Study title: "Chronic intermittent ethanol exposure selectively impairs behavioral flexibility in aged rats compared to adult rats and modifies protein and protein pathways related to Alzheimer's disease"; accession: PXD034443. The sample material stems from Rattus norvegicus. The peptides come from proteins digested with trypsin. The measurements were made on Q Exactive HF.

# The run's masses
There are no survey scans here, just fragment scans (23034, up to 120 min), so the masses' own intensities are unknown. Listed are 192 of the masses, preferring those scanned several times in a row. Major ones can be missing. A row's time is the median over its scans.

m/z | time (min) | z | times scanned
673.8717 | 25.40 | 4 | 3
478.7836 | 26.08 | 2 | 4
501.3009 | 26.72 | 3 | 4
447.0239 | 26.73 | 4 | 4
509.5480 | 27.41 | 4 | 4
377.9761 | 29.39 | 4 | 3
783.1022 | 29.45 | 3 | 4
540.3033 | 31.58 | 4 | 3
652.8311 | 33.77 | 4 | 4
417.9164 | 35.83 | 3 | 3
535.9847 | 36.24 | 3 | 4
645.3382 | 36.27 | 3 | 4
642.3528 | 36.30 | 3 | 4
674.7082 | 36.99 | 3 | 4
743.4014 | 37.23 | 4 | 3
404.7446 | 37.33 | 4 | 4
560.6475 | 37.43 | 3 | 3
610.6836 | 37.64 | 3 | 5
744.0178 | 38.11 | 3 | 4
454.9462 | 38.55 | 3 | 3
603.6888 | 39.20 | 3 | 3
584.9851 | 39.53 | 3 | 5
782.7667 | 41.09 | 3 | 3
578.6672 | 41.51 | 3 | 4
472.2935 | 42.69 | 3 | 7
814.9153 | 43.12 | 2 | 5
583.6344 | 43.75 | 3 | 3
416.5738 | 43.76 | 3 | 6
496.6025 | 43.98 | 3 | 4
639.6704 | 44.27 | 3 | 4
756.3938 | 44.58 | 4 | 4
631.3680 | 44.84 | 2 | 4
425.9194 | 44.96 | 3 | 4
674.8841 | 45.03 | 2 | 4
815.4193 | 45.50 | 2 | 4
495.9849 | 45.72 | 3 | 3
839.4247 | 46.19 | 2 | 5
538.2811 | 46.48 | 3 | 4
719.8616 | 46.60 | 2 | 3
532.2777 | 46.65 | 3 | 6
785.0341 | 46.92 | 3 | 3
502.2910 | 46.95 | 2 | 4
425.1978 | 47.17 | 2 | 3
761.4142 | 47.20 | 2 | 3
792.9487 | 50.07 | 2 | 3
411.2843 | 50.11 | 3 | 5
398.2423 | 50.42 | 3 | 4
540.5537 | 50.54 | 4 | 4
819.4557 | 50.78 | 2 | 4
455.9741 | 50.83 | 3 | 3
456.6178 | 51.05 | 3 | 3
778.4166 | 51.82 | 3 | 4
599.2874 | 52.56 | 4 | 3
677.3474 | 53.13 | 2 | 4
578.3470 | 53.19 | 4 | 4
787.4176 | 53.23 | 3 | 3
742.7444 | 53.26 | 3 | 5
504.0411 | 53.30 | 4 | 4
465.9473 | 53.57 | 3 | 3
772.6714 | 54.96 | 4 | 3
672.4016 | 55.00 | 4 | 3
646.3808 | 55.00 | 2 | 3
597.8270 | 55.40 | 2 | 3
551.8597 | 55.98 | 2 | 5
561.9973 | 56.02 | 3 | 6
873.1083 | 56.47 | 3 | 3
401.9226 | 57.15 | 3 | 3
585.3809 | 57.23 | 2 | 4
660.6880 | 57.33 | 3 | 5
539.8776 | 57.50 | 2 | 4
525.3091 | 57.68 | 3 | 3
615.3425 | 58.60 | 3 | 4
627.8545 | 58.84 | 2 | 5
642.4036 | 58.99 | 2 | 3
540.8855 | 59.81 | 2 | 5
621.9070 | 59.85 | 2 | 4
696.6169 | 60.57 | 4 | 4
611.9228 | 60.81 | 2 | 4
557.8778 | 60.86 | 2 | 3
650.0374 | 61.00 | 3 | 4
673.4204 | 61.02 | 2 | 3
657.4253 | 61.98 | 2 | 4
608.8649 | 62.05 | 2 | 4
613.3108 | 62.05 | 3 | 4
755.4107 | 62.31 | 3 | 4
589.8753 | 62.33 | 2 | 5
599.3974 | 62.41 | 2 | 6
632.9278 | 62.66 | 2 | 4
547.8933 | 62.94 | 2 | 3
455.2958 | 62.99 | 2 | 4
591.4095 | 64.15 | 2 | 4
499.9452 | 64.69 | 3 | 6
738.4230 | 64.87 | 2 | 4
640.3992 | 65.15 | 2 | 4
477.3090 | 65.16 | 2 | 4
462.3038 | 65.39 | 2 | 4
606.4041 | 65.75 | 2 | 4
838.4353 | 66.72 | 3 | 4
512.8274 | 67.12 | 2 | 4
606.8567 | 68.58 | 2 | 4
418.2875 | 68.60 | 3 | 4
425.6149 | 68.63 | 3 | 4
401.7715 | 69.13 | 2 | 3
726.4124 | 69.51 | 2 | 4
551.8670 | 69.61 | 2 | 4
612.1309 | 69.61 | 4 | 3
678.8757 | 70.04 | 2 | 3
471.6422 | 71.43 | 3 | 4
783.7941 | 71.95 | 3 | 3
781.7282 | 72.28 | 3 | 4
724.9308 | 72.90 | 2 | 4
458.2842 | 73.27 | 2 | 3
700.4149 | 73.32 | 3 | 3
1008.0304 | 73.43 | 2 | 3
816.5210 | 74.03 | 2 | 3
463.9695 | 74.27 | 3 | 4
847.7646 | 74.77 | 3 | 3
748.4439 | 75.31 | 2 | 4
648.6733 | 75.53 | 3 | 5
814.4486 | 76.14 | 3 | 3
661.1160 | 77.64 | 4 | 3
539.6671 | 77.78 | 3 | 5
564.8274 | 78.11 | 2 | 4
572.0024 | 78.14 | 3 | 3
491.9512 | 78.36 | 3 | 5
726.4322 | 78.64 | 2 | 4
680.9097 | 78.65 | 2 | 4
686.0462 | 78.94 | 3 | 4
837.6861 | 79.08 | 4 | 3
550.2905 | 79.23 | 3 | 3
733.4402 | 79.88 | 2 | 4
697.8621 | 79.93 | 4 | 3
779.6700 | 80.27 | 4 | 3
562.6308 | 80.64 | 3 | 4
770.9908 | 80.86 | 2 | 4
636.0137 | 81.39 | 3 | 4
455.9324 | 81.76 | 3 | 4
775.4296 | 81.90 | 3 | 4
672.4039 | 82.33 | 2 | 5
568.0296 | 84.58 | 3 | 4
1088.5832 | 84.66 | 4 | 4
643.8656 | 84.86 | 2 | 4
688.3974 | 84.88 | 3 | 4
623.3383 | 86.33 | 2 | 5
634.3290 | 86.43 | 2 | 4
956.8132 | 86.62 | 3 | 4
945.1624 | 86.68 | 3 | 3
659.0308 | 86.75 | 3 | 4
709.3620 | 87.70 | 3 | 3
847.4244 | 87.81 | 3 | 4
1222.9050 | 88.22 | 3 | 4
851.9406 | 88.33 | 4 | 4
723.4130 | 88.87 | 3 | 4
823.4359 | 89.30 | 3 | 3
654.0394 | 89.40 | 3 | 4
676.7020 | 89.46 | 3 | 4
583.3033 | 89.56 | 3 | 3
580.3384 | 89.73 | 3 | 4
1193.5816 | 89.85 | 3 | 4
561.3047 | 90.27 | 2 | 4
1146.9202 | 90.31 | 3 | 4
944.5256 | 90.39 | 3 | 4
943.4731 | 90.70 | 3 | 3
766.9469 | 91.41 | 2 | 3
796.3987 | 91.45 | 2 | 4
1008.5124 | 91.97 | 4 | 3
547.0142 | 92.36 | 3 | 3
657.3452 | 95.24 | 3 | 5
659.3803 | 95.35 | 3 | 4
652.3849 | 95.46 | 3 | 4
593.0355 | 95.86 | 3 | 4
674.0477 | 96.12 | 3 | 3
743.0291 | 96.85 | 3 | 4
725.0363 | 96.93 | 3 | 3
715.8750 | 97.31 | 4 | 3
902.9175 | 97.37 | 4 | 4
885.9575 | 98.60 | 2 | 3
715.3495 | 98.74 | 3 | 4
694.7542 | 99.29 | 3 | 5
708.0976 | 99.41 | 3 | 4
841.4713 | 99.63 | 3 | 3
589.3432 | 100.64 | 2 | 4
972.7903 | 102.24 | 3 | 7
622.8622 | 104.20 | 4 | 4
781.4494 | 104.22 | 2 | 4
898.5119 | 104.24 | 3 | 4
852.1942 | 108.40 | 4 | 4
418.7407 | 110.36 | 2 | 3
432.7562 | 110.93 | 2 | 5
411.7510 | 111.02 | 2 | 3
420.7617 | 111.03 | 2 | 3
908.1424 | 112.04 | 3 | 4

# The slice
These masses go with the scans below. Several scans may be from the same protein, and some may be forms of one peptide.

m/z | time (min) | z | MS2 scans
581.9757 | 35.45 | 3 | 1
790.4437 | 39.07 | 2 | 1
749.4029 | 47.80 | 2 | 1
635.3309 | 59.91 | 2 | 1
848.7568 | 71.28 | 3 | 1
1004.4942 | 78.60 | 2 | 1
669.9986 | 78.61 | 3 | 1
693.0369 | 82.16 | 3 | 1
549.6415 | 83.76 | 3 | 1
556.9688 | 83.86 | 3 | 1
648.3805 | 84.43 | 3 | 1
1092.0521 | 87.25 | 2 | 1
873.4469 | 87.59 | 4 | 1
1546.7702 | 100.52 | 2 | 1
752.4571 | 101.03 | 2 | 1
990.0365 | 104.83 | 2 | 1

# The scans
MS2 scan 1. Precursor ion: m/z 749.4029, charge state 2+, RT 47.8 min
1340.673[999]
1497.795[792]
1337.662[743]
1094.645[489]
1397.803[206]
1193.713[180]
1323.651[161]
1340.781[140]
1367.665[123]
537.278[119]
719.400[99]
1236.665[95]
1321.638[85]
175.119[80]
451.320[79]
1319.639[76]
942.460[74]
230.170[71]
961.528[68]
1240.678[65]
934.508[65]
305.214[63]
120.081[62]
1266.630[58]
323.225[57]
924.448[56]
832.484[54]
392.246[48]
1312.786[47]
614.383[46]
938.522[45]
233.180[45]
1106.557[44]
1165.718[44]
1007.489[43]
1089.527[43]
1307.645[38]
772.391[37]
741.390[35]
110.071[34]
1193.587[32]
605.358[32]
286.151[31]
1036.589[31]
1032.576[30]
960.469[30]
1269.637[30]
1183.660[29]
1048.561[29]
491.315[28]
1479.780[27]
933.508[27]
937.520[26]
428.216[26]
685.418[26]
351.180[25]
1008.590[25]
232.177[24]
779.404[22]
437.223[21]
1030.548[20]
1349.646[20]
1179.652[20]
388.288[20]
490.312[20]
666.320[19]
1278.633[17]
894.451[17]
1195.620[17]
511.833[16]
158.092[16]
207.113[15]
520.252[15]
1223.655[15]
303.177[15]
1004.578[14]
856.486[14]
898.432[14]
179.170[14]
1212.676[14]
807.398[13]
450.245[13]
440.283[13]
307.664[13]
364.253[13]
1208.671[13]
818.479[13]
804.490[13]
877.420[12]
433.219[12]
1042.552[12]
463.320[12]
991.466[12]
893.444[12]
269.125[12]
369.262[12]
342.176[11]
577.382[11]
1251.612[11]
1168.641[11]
Fragment annotation:
* 1497.795 = precursor+
* 537.278 = y4+
* 719.400 = b4+
* 175.119 = y1+
* 961.528 = b6+
* 305.214 = intact tag
* 120.081 = Imm-F
* 832.484 = b5+
* 392.246 = b1+
* 1106.557 = y9+
* 1007.489 = y8+
* 1089.527 = y9-NH3+
* 605.358 = b3+
* 286.151 = y2-NH3+
* 1048.561 = b7+
* 491.315 = b2+
* 779.404 = y6+
* 1030.548 = b7-H2O+
* 666.320 = y5+
* 1195.620 = b8+
* 158.092 = y1-NH3+
* 520.252 = y4-NH3+
* 303.177 = y2+
* 450.245 = y3+
* 364.253 = a1+
* 804.490 = a5+
* 433.219 = y3-NH3+
* 463.320 = a2+
* 893.444 = y7+
Peptide: (tmtpro)-SVNNLESFQR (prob. 90%)

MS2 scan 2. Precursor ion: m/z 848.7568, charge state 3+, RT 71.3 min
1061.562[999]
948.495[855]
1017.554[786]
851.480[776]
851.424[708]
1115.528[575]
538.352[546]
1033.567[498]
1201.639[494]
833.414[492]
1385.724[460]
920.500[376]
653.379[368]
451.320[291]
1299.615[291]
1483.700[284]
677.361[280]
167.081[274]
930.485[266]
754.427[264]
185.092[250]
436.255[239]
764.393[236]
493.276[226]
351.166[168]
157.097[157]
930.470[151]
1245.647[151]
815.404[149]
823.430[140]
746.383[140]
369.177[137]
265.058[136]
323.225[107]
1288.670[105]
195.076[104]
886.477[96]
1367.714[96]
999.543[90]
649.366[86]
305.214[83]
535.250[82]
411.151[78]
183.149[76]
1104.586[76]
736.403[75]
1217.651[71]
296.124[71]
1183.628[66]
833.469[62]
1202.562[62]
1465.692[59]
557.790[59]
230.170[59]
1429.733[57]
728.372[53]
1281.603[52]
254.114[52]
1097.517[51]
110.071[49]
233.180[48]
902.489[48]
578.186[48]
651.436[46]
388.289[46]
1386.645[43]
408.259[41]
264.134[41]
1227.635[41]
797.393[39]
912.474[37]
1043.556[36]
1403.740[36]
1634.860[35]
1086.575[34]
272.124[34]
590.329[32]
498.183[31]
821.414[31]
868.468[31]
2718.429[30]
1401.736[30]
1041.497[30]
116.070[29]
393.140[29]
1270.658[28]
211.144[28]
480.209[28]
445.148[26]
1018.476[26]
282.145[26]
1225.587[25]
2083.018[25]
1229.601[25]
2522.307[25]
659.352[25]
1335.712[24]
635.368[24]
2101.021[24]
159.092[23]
Fragment annotation:
* 1061.562 = b8+
* 1017.554 = y7-H3PO4+
* 851.480 = y5+
* 851.424 = b6+
* 1115.528 = y7+
* 538.352 = y2+
* 1033.567 = a8+
* 1201.639 = y9-H3PO4+
* 833.414 = b6-H2O+
* 1385.724 = y11-H3PO4+
* 920.500 = y6-H3PO4+
* 653.379 = y3+
* 451.320 = y1+
* 1299.615 = y9+
* 1483.700 = y11+
* 677.361 = b4+
* 167.081 = internal PS-H2O
* 754.427 = y4+
* 185.092 = internal PS
* 436.255 = b1+
* 764.393 = b5+
* 493.276 = b2+
* 157.097 = internal PS-CO
* 930.470 = b7-H2O+
* 1245.647 = b10+
* 823.430 = a6+
* 746.383 = b5-H2O+
* 369.177 = internal PSPS
* 265.058 = internal PS(ph)
* 1288.670 = y10-H3PO4+
* 649.366 = a4+
* 305.214 = intact tag
* 183.149 = internal PI-CO
* 1104.586 = y8-H3PO4+
* 736.403 = a5+
* 1217.651 = a10+
* 833.469 = y5-H2O+
* 1202.562 = y8+
* 1465.692 = y11-H2O+
* 1429.733 = b12+
* 1281.603 = y9-H2O+
* 254.114 = internal PSS-H2O
* 1097.517 = y7-H2O+
* 578.186 = internal PS(ph)PTD
* 1386.645 = y10+
* 408.259 = a1+
* 264.134 = internal PSP-H2O
* 1227.635 = b10-H2O+
* 1043.556 = b8-H2O+
* 272.124 = internal PSS
* 590.329 = b3+
* 1401.736 = a12+
* 211.144 = internal PI
* 1018.476 = y6+
* 282.145 = internal PSP
* 659.352 = b4-H2O+
* 635.368 = y3-H2O+
Peptide: (tmtpro)-MGPSSSPIPSPSPS(ph)PTDSK(tmtpro) (prob. 99%)

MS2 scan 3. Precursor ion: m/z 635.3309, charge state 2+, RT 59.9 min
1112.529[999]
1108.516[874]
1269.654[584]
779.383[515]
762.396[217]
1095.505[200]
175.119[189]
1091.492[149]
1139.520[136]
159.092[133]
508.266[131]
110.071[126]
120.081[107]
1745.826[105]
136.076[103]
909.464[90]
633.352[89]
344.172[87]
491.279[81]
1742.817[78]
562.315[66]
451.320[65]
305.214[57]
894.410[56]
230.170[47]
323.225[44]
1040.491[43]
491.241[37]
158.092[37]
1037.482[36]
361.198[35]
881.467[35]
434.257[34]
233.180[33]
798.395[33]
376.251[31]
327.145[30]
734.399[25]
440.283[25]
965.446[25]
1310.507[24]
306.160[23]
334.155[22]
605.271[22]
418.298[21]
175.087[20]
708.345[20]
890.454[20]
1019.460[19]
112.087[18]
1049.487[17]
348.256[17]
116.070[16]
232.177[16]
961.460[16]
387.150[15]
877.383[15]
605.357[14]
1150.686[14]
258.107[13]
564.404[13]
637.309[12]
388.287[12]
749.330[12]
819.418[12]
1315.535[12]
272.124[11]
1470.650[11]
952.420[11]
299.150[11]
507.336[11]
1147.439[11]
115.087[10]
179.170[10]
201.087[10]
Fragment annotation:
* 1269.654 = precursor+
* 779.383 = y6+
* 762.396 = b5+
* 175.119 = y1+
* 159.092 = Imm-W
* 508.266 = y3+
* 120.081 = Imm-F
* 909.464 = b6+
* 633.352 = b4+
* 344.172 = y2-NH3+
* 491.279 = b2+
* 562.315 = b3+
* 305.214 = intact tag
* 894.410 = y7+
* 491.241 = y3-NH3+
* 158.092 = y1-NH3+
* 361.198 = y2+
* 881.467 = a6+
* 376.251 = b1+
* 734.399 = a5+
* 708.345 = y5+
* 112.087 = Imm-R-NH3
* 348.256 = a1+
* 387.150 = internal DAAE
* 877.383 = y7-NH3+
* 605.357 = a4+
* 258.107 = internal DAA
* 637.309 = y4+
* 272.124 = internal AAE
Peptide: (tmtpro)-ADAAEFWR (prob. 99%)

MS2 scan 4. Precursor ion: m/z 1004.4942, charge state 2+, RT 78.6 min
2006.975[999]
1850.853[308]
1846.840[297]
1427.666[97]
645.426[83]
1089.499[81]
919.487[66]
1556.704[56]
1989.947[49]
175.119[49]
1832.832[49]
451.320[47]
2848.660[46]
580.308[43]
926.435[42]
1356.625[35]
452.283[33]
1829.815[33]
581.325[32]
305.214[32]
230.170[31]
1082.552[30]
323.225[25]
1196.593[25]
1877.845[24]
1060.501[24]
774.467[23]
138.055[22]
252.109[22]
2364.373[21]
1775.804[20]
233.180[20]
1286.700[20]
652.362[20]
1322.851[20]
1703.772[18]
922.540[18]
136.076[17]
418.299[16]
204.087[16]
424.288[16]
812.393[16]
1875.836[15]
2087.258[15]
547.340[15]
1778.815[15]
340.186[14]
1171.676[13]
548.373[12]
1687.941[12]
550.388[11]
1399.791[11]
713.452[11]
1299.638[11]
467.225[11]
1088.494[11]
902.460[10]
Fragment annotation:
* 1427.666 = y11+
* 1089.499 = b6+
* 919.487 = y7+
* 1556.704 = y12+
* 175.119 = y1+
* 580.308 = y4+
* 926.435 = b5+
* 1356.625 = y10+
* 452.283 = b1+
* 581.325 = b2+
* 305.214 = intact tag
* 1082.552 = y8+
* 1196.593 = y9+
* 652.362 = b3+
* 136.076 = Imm-Y
* 424.288 = a1+
* 812.393 = b4+
* 340.186 = internal PLE
* 1299.638 = b8+
* 467.225 = y3+
* 902.460 = y7-NH3+
Peptide: (tmtpro)-FEAC(cam)NYPLELYER (prob. 99%)

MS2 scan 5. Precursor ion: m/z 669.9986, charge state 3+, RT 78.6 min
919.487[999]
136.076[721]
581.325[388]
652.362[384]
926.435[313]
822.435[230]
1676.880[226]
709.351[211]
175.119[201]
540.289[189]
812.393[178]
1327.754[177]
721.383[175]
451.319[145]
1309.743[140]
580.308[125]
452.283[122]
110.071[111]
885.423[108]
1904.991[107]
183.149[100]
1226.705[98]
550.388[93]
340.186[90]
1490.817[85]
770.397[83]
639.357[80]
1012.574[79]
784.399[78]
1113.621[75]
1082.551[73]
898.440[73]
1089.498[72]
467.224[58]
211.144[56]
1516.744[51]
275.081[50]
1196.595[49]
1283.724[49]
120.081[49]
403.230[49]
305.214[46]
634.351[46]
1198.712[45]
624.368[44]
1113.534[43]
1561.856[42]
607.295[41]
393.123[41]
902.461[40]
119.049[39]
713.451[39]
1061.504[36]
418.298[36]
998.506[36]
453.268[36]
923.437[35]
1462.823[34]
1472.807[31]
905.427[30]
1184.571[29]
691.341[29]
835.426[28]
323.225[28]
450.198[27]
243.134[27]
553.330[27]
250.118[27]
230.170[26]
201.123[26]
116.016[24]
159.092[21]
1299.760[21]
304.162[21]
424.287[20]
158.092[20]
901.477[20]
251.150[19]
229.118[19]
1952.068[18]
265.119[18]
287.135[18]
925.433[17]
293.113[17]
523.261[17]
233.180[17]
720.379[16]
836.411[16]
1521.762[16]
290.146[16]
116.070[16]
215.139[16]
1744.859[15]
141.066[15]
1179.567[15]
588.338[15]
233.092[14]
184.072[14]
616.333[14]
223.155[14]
Same neutral mass as scan 4, at another charge and at about the same time. The peaks in common include that scan's b5+, b6+, y1+, y3+, y4+, y7+, y8+ and y9+.
Fragment annotation:
* 919.487 = y7+
* 136.076 = Imm-Y
* 581.325 = b2+
* 652.362 = b3+
* 926.435 = b5+
* 822.435 = y6+
* 709.351 = y5+
* 175.119 = y1+
* 812.393 = b4+
* 580.308 = y4+
* 452.283 = b1+
* 183.149 = internal PL-CO
* 340.186 = internal PLE
* 784.399 = a4+
* 1082.551 = y8+
* 898.440 = a5+
* 1089.498 = b6+
* 467.224 = y3+
* 211.144 = internal PL
* 275.081 = internal C(cam)N
* 1196.595 = y9+
* 120.081 = Imm-F
* 305.214 = intact tag
* 634.351 = b3-H2O+
* 624.368 = a3+
* 902.461 = y7-NH3+
* 1061.504 = a6+
* 453.268 = internal PLEL
* 691.341 = y5-H2O+
* 450.198 = y3-NH3+
* 243.134 = internal LE
* 553.330 = a2+
* 304.162 = y2+
* 424.287 = a1+
* 158.092 = y1-NH3+
* 901.477 = y7-H2O+
* 265.119 = internal YE-CO
* 287.135 = y2-NH3+
* 293.113 = internal YE
* 215.139 = internal LE-CO
* 1179.567 = y9-NH3+
* 616.333 = internal PLELY
Peptide: (tmtpro)-FEAC(cam)NYPLELYER (prob. 99%)

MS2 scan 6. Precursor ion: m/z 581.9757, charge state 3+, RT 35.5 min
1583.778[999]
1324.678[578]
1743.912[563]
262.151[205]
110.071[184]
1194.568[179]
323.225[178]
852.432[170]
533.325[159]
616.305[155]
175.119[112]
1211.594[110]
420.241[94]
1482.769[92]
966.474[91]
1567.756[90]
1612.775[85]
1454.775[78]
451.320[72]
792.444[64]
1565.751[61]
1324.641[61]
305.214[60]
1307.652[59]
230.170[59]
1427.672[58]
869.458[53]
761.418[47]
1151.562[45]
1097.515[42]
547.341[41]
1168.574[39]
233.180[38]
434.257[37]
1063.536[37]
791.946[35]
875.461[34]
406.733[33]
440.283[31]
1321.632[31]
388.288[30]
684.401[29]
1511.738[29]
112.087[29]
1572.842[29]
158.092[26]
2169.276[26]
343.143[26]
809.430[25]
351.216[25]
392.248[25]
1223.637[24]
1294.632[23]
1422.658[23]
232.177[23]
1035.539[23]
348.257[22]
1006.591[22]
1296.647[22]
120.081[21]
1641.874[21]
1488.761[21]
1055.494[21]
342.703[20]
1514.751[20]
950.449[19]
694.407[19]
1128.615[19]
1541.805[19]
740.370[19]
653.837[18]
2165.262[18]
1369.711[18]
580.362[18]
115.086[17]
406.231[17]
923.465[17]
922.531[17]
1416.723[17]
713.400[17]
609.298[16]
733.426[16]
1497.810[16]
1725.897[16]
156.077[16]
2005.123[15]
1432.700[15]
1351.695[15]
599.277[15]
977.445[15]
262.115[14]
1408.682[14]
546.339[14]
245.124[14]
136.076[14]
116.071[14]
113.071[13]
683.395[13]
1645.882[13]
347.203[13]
Fragment annotation:
* 1324.678 = y11+
* 1743.912 = precursor+
* 262.151 = y2+
* 1194.568 = y10-NH3+
* 852.432 = y7-NH3+
* 533.325 = b2+
* 616.305 = y5+
* 175.119 = y1+
* 1211.594 = y10+
* 420.241 = b1+
* 1482.769 = b10+
* 966.474 = y8-NH3+
* 1454.775 = a10+
* 305.214 = intact tag
* 1307.652 = y11-NH3+
* 869.458 = y7+
* 761.418 = b4+
* 1097.515 = y9-NH3+
* 875.461 = b5+
* 112.087 = Imm-R-NH3
* 158.092 = y1-NH3+
* 343.143 = internal PMN
* 351.216 = internal PRP
* 392.248 = a1+
* 1128.615 = b7+
* 653.837 = y11-H2O++
* 733.426 = a4+
* 599.277 = y5-NH3+
* 245.124 = y2-NH3+
Peptide: (tmtpro)-DLPMNPRPQESR (prob. 99%)

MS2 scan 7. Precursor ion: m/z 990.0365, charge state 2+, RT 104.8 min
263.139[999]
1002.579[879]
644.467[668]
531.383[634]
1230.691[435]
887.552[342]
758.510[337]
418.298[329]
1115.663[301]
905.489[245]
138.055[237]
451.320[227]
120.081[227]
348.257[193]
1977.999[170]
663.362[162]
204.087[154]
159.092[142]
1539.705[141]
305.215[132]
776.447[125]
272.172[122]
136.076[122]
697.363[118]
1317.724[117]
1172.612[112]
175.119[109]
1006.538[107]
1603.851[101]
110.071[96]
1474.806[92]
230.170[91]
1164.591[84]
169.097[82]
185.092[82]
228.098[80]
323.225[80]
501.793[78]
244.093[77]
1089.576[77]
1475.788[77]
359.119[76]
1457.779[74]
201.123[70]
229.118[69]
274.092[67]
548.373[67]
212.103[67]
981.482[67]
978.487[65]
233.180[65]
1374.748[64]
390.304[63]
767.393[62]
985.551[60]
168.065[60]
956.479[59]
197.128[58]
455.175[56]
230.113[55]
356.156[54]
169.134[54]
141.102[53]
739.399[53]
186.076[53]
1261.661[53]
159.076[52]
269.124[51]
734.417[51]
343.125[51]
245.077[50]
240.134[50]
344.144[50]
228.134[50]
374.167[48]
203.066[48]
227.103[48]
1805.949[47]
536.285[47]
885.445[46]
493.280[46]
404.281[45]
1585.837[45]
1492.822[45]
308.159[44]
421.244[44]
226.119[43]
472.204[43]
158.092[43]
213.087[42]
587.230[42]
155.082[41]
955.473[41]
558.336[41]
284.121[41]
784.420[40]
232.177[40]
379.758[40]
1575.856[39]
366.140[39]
Fragment annotation:
* 263.139 = y2+
* 1002.579 = b6+
* 644.467 = b3+
* 531.383 = b2+
* 1230.691 = b8+
* 887.552 = b5+
* 758.510 = b4+
* 418.298 = b1+
* 1115.663 = b7+
* 120.081 = Imm-F
* 305.215 = intact tag
* 1317.724 = b9+
* 1603.851 = b12+
* 244.093 = internal NE
* 1475.788 = b11+
* 359.119 = internal NED
* 1457.779 = b11-H2O+
* 201.123 = internal DL-CO
* 229.118 = internal DL
* 212.103 = internal TQ-H2O
* 1374.748 = b10+
* 390.304 = a1+
* 985.551 = b6-NH3+
* 230.113 = internal TQ
* 159.076 = internal GT
* 245.077 = internal ED
* 344.144 = internal DLD
* 228.134 = internal IN
* 374.167 = internal SGTQ
* 203.066 = internal DS
* 1585.837 = b12-H2O+
* 472.204 = internal INED
* 1575.856 = a12+
Peptide: (tmtpro)-LIINEDLDSGTQIPF (prob. 99%)

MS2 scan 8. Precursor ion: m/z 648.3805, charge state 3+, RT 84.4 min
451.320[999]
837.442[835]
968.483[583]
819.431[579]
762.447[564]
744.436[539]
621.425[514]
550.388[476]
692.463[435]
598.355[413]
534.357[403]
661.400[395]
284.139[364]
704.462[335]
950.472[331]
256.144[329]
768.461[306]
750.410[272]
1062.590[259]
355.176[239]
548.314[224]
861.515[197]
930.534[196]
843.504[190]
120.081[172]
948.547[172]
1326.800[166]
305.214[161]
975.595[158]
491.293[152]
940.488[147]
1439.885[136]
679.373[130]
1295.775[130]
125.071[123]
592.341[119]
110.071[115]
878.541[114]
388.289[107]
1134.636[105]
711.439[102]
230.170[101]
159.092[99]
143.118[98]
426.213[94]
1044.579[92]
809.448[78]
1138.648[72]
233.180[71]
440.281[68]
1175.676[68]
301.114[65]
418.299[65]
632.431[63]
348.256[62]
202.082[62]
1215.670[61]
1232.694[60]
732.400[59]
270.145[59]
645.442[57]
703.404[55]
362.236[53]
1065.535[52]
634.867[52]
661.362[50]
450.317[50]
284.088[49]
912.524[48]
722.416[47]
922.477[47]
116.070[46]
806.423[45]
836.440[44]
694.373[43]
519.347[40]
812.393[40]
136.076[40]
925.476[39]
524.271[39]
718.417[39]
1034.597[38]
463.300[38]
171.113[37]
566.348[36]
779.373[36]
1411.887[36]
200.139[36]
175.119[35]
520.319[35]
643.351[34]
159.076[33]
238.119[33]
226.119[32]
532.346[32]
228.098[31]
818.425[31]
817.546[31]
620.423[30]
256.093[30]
Fragment annotation:
* 451.320 = y1+
* 762.447 = b4+
* 744.436 = b4-H2O+
* 598.355 = y2+
* 534.357 = y2-CH4SO+
* 661.400 = b3+
* 704.462 = y4-CH4SO+
* 768.461 = y4+
* 1062.590 = b7+
* 548.314 = b2+
* 861.515 = b5+
* 930.534 = b6-H2O+
* 843.504 = b5-H2O+
* 948.547 = b6+
* 305.214 = intact tag
* 711.439 = y3+
* 159.092 = Imm-W
* 1044.579 = b7-H2O+
* 1175.676 = b8+
* 1215.670 = b9-NH3+
* 1232.694 = b9+
* 362.236 = b1+
* 1034.597 = a7+
* 520.319 = a2+
* 817.546 = y5-CH4SO+
Peptide: (tmtpro)-GWLTVSNIGIM(ox)K(tmtpro) (prob. 99%)
Looks chimeric with: (tmtpro)-WTSASMPWAAVK(tmtpro), charge 3, m/z 648.36; its peaks: y2+ 550.388, b2+ 592.341, y3+ 621.425, b3+ 679.373, y4+ 692.463, b4+ 750.410, b5+ 837.442, y5+ 878.541, b6+ 968.483, y6+ 975.595, b7+ 1065.535

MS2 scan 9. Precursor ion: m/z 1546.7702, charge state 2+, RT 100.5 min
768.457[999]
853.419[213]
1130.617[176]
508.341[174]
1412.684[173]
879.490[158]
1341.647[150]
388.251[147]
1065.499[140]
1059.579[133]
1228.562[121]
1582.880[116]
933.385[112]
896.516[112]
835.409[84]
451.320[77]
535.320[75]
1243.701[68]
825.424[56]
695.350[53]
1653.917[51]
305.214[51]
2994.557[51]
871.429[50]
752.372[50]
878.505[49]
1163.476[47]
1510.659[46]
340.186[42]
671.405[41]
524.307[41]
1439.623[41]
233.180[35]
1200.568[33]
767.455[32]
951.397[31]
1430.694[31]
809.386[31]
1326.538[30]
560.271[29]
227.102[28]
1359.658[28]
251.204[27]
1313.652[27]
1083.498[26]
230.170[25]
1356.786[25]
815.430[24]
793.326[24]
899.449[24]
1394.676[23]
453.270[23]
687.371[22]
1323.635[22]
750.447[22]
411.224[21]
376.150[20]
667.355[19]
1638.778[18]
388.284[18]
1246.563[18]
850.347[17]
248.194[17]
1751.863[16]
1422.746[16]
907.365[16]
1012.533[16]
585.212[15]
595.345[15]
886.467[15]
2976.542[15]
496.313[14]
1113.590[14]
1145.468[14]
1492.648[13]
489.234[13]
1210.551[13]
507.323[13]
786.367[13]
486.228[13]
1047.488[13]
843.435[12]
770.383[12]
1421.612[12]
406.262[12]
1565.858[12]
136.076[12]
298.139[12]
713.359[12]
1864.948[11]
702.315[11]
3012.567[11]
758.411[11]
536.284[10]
Fragment annotation:
* 768.457 = y4+
* 853.419 = b5-H3PO4+
* 1130.617 = y7+
* 508.341 = y2+
* 1412.684 = b10-H3PO4+
* 879.490 = y5-NH3+
* 1341.647 = b9-H3PO4+
* 1065.499 = b7-H3PO4+
* 1059.579 = y6+
* 1228.562 = b8-H3PO4+
* 1582.880 = y11+
* 933.385 = b5-H2O+
* 896.516 = y5+
* 451.320 = y1+
* 535.320 = b2-H3PO4+
* 1243.701 = y8+
* 695.350 = b3-H3PO4+
* 1653.917 = y12+
* 305.214 = intact tag
* 752.372 = b4-H3PO4+
* 1163.476 = b7+
* 1510.659 = b10+
* 340.186 = internal PEI
* 671.405 = y3+
* 524.307 = internal PEIIA
* 1439.623 = b9+
* 951.397 = b5+
* 1326.538 = b8+
* 560.271 = internal PDYIA
* 227.102 = internal PE
* 1356.786 = y9+
* 793.326 = b3+
* 453.270 = internal PEII
* 687.371 = internal PEIIAY
* 750.447 = y4-H2O+
* 411.224 = internal IAPE
* 376.150 = internal PDY
* 1638.778 = b12-H3PO4+
* 850.347 = b4+
* 1751.863 = b13-H3PO4+
* 1113.590 = y7-NH3+
* 1145.468 = b7-H2O+
* 1492.648 = b10-H2O+
* 489.234 = internal PDYI
* 486.228 = b1+
* 1421.612 = b9-H2O+
* 1565.858 = y11-NH3+
* 136.076 = Imm-Y
* 298.139 = internal APE
* 1864.948 = b14-H3PO4+
Peptide: (tmtpro)-T(ph)FC(cam)GTPDYIAPEIIAYQPYGK(tmtpro) (prob. 99%)

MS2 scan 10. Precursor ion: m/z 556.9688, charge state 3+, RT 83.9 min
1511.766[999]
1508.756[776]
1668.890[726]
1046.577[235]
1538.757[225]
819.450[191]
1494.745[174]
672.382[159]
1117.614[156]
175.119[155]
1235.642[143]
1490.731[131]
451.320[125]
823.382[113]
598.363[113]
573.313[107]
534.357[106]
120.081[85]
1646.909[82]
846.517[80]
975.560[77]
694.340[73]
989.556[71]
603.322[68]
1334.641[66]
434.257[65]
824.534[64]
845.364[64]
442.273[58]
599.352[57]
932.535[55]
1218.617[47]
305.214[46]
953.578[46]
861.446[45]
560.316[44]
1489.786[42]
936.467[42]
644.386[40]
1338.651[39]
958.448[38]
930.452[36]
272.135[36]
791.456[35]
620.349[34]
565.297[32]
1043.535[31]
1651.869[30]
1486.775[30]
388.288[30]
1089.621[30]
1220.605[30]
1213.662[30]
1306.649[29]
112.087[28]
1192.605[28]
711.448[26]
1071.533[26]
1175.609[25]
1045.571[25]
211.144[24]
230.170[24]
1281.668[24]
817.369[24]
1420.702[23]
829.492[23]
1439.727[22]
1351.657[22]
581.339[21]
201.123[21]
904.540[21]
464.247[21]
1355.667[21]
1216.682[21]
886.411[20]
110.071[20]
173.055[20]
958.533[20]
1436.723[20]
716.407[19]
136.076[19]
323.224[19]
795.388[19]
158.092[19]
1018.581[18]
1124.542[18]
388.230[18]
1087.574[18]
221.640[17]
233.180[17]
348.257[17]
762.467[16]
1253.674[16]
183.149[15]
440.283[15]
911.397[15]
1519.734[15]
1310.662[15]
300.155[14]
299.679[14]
Fragment annotation:
* 1668.890 = precursor+
* 175.119 = y1+
* 1235.642 = y10+
* 598.363 = y5+
* 975.560 = y8+
* 694.340 = b3+
* 434.257 = b1+
* 824.534 = y7+
* 845.364 = b4+
* 1218.617 = y10-NH3+
* 305.214 = intact tag
* 958.448 = b5+
* 930.452 = a5+
* 272.135 = y2-NH3+
* 565.297 = b2+
* 1043.535 = a6+
* 112.087 = Imm-R-NH3
* 711.448 = y6+
* 1071.533 = b6+
* 1281.668 = b8+
* 817.369 = a4+
* 581.339 = y5-NH3+
* 958.533 = y8-NH3+
* 158.092 = y1-NH3+
* 388.230 = y3+
* 1087.574 = y9-NH3+
* 1253.674 = a8+
Peptide: (tmtpro)-EMEELIPLVNR with a sodium ion in place of a proton (+21.982 Da) (unlocalised) (prob. 40%)

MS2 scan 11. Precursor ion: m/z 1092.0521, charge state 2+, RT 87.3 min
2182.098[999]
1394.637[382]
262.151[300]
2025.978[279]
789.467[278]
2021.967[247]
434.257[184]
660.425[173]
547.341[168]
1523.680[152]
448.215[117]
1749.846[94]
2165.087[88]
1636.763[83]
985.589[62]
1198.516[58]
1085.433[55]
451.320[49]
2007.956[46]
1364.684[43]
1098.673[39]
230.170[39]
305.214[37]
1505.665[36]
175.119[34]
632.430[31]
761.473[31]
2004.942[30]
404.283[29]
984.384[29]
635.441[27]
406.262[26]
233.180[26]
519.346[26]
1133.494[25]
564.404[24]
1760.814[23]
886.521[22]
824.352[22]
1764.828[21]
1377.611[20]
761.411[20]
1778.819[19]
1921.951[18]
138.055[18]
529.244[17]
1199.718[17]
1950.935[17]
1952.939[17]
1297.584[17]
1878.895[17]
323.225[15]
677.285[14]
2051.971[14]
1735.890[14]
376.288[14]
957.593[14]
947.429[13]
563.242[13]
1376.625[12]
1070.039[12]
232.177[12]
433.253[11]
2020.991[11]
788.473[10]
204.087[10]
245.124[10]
Fragment annotation:
* 1394.637 = y12+
* 262.151 = y2+
* 789.467 = b4+
* 434.257 = b1+
* 660.425 = b3+
* 547.341 = b2+
* 1523.680 = y13+
* 448.215 = y4+
* 1749.846 = y15+
* 1636.763 = y14+
* 985.589 = b6+
* 1198.516 = y10+
* 1085.433 = y9+
* 1098.673 = b7+
* 305.214 = intact tag
* 1505.665 = y13-H2O+
* 175.119 = y1+
* 632.430 = a3+
* 761.473 = a4+
* 984.384 = y8+
* 406.262 = a1+
* 519.346 = a2+
* 886.521 = b5+
* 824.352 = y7+
* 1377.611 = y12-NH3+
* 1921.951 = b14+
* 1199.718 = b8+
* 1297.584 = y11+
* 677.285 = y6+
* 1735.890 = b12+
* 957.593 = a6+
* 563.242 = y5+
* 1376.625 = y12-H2O+
* 245.124 = y2-NH3+
Peptide: (tmtpro)-ELIEPVLTC(cam)FNDADSR (prob. 99%)

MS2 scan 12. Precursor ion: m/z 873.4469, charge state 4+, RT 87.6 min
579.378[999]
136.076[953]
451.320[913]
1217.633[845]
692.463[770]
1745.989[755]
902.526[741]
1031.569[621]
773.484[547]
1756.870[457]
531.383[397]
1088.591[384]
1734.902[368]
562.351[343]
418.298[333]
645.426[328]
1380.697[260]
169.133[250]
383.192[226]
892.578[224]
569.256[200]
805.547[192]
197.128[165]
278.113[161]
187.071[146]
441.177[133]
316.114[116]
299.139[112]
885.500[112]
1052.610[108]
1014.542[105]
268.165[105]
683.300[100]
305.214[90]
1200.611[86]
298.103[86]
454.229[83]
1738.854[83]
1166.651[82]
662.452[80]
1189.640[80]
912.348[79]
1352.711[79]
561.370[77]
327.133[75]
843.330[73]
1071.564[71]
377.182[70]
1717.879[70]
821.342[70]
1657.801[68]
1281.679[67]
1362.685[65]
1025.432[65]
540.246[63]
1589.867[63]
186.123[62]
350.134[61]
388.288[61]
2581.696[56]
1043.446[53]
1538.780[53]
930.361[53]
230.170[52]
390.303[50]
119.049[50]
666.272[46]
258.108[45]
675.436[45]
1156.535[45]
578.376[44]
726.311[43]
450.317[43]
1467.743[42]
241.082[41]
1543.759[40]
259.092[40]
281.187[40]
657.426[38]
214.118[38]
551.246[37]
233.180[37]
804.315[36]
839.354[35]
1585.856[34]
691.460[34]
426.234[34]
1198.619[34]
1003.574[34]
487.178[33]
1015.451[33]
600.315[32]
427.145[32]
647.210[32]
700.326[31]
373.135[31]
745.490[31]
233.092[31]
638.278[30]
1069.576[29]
Fragment annotation:
* 579.378 = y2+
* 136.076 = Imm-Y
* 451.320 = y1+
* 1217.633 = b8+
* 692.463 = y3+
* 902.526 = b5+
* 1031.569 = b6+
* 773.484 = b4+
* 1756.870 = b12+
* 531.383 = b2+
* 1088.591 = b7+
* 1734.902 = y13+
* 562.351 = y2-NH3+
* 418.298 = b1+
* 645.426 = b3+
* 1380.697 = b9+
* 169.133 = internal VP-CO
* 383.192 = internal PVAD
* 892.578 = y5+
* 569.256 = internal PVADAD
* 805.547 = y4+
* 197.128 = internal VP
* 278.113 = internal YN
* 187.071 = internal EG
* 441.177 = internal YYN
* 316.114 = internal EEG
* 299.139 = internal YY-CO
* 885.500 = b5-NH3+
* 1052.610 = y6+
* 1014.542 = b6-NH3+
* 268.165 = internal PVA
* 305.214 = intact tag
* 1200.611 = b8-NH3+
* 298.103 = internal EEG-H2O
* 454.229 = internal PVADA
* 1738.854 = b12-H2O+
* 1166.651 = y7+
* 1189.640 = a8+
* 1352.711 = y9+
* 561.370 = y2-H2O+
* 327.133 = internal YY
* 1071.564 = b7-NH3+
* 377.182 = internal YNV
* 1717.879 = y13-NH3+
* 1657.801 = b11+
* 1281.679 = y8+
* 1362.685 = b9-H2O+
* 540.246 = internal YYNV
* 186.123 = internal NV-CO
* 350.134 = internal GEY
* 1538.780 = y11+
* 390.303 = a1+
* 258.108 = internal QE
* 675.436 = y3-NH3+
* 1467.743 = y10+
* 241.082 = internal EE-H2O
* 1543.759 = b10+
* 259.092 = internal EE
* 214.118 = internal NV
* 1003.574 = a6+
* 373.135 = internal ADAD
* 745.490 = a4+
Peptide: (tmtpro)-LLNQEEGEYYNVPVADADNC(cam)SLLQK(tmtpro) (prob. 99%)

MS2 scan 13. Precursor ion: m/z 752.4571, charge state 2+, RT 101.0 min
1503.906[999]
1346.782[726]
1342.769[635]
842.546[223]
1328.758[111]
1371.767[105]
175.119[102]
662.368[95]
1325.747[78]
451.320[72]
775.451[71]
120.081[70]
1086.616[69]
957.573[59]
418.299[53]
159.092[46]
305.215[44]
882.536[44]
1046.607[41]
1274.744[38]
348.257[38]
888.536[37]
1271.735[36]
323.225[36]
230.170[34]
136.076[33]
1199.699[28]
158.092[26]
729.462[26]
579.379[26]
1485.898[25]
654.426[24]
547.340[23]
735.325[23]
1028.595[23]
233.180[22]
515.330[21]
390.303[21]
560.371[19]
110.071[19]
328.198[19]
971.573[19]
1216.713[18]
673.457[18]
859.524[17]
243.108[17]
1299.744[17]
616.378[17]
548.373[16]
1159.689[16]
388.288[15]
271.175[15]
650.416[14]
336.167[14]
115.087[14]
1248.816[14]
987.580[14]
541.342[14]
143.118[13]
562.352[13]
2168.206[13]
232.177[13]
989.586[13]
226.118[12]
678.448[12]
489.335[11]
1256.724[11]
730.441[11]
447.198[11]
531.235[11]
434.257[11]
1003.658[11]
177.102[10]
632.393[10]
Fragment annotation:
* 1503.906 = precursor+
* 842.546 = y8+
* 175.119 = y1+
* 662.368 = b3+
* 775.451 = b4+
* 1086.616 = y10+
* 957.573 = y9+
* 418.299 = b1+
* 305.215 = intact tag
* 1046.607 = b7+
* 888.536 = b5+
* 158.092 = y1-NH3+
* 729.462 = y7+
* 547.340 = b2+
* 1028.595 = b7-H2O+
* 515.330 = y5+
* 390.303 = a1+
* 328.198 = y3-NH3+
* 971.573 = b6-H2O+
* 1216.713 = b9+
* 616.378 = y6+
* 1159.689 = b8+
* 271.175 = y2-NH3+
* 989.586 = b6+
Peptide: (tmtpro)-LEDILTGLGLR (prob. 99%)

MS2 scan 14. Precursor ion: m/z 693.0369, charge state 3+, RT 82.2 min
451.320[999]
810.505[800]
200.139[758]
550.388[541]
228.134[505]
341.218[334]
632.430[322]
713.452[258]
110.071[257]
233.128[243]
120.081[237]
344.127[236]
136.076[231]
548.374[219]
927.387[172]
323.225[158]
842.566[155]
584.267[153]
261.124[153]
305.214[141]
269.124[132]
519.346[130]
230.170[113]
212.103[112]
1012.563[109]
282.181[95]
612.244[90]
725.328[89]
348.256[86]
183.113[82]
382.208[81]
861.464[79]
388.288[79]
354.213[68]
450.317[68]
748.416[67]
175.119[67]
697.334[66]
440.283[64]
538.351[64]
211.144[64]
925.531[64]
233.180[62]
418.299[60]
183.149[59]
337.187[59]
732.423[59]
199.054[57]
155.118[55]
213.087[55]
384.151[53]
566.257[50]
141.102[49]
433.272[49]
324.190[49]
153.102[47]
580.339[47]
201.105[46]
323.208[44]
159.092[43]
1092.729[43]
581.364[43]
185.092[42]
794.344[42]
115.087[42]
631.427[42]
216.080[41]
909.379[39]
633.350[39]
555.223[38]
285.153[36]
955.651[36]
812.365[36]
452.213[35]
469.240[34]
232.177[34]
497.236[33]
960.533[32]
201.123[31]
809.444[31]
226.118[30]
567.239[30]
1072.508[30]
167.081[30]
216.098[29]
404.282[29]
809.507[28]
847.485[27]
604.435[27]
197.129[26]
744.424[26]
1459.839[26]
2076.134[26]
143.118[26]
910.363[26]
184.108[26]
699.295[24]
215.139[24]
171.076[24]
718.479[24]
Fragment annotation:
* 451.320 = y1+
* 810.505 = y4+
* 200.139 = a2+
* 550.388 = y2+
* 228.134 = b2+
* 341.218 = b3+
* 713.452 = y3+
* 233.128 = internal PY-CO
* 344.127 = internal PMD
* 136.076 = Imm-Y
* 584.267 = internal PNGLSD
* 261.124 = internal PY
* 305.214 = intact tag
* 269.124 = internal PNG
* 212.103 = internal PN
* 1012.563 = y6+
* 612.244 = internal PMDPNG
* 183.113 = internal LS-H2O
* 382.208 = internal PNGL
* 211.144 = internal IP
* 925.531 = y5+
* 183.149 = internal IP-CO
* 213.087 = internal DP
* 384.151 = internal DPNG
* 324.190 = b3-NH3+
* 323.208 = b3-H2O+
* 185.092 = internal DP-CO
* 555.223 = internal PMDPN
* 469.240 = internal PNGLS
* 201.123 = internal LS
* 184.108 = internal PN-CO
Peptide: NLIPMDPNGLSDPYVK(tmtpro) (prob. 99%)

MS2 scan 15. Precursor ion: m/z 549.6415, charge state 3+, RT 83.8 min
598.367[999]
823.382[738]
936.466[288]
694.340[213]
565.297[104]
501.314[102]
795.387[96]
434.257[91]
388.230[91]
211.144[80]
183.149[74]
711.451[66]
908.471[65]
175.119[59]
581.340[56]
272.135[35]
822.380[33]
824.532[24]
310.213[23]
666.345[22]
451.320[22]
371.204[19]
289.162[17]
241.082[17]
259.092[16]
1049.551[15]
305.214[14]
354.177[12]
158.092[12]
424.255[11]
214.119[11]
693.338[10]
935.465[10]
Fragment annotation:
* 598.367 = y5+
* 823.382 = b4+
* 936.466 = b5+
* 694.340 = b3+
* 565.297 = b2+
* 501.314 = y4+
* 795.387 = a4+
* 434.257 = b1+
* 388.230 = y3+
* 211.144 = internal IP
* 183.149 = internal IP-CO
* 711.451 = y6+
* 908.471 = a5+
* 175.119 = y1+
* 581.340 = y5-NH3+
* 272.135 = y2-NH3+
* 824.532 = y7+
* 310.213 = internal PLV
* 666.345 = a3+
* 371.204 = y3-NH3+
* 289.162 = y2+
* 241.082 = internal EE-H2O
* 259.092 = internal EE
* 1049.551 = b6+
* 305.214 = intact tag
* 158.092 = y1-NH3+
* 424.255 = internal PLVN
* 214.119 = internal VN
Peptide: (tmtpro)-EMEELIPLVNR (prob. 99%)

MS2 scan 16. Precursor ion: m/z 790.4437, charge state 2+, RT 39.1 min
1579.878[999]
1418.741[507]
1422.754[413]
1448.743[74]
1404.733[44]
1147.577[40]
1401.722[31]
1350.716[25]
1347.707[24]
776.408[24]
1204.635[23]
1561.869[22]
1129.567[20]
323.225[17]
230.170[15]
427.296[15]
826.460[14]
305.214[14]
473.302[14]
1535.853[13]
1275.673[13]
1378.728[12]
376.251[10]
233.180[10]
Fragment annotation:
* 1579.878 = precursor+
* 1204.635 = y8+
* 1129.567 = b8+
* 826.460 = b5+
* 305.214 = intact tag
* 376.251 = b1+
Peptide: (tmtpro)-ATVVESSEK(tmtpro) with a sodium ion in place of a proton (+21.982 Da) (unlocalised) (prob. 40%)

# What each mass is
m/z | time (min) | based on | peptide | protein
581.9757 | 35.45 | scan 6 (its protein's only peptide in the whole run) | (tmtpro)-DLPMNPRPQESR | Cdc42bpa (rests on one peptide)
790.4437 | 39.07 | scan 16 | (tmtpro)-ATVVESSEK(tmtpro) and a sodium ion in place of a proton (+21.982 Da), position not fixed by the fragments (only a guess) | Ywhag, if the peptide is right
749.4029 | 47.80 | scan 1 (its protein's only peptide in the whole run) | (tmtpro)-SVNNLESFQR | Nkiras1 (rests on one peptide)
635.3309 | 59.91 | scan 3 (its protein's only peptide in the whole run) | (tmtpro)-ADAAEFWR | Cblb (rests on one peptide)
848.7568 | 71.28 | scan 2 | (tmtpro)-MGPSSSPIPSPSPS(ph)PTDSK(tmtpro) | Prkcg
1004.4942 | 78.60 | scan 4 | (tmtpro)-FEAC(cam)NYPLELYER | Prkcg
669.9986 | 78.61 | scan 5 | (tmtpro)-FEAC(cam)NYPLELYER | Prkcg
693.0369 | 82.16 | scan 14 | NLIPMDPNGLSDPYVK(tmtpro) | Prkcg (or a close relative)
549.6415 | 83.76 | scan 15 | (tmtpro)-EMEELIPLVNR | Dnm3
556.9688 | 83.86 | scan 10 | (tmtpro)-EMEELIPLVNR plus a sodium ion in place of a proton (+21.982 Da), site not determined (only a guess) | Dnm3, if the peptide is right
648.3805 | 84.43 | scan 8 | (tmtpro)-GWLTVSNIGIM(ox)K(tmtpro) | Dnm3
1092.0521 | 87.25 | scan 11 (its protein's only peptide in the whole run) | (tmtpro)-ELIEPVLTC(cam)FNDADSR | Vac14 (rests on one peptide)
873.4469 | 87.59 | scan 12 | (tmtpro)-LLNQEEGEYYNVPVADADNC(cam)SLLQK(tmtpro) | Prkcg
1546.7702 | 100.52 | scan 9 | (tmtpro)-T(ph)FC(cam)GTPDYIAPEIIAYQPYGK(tmtpro) | Prkcg (or a close relative)
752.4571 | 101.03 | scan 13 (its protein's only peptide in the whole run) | (tmtpro)-LEDILTGLGLR | Hdhd3 (rests on one peptide)
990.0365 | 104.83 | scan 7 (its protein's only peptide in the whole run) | (tmtpro)-LIINEDLDSGTQIPF | Arb2a (rests on one peptide)

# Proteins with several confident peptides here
- Scans 2, 4, 5, 9, 12 and 14: 5 peptides of Protein kinase C gamma type (Prkcg, P63319). These scans cover residues 182-197, 277-314, 317-335 and 514-534 of its 697 residues. 2 of the peptides could also come from a close relative.
- Scans 8 and 15: 2 peptides of Dynamin-3 (Dnm3, Q08877). These scans cover residues 5-15 and 530-541 of its 869 residues. Scan 10 may belong here too.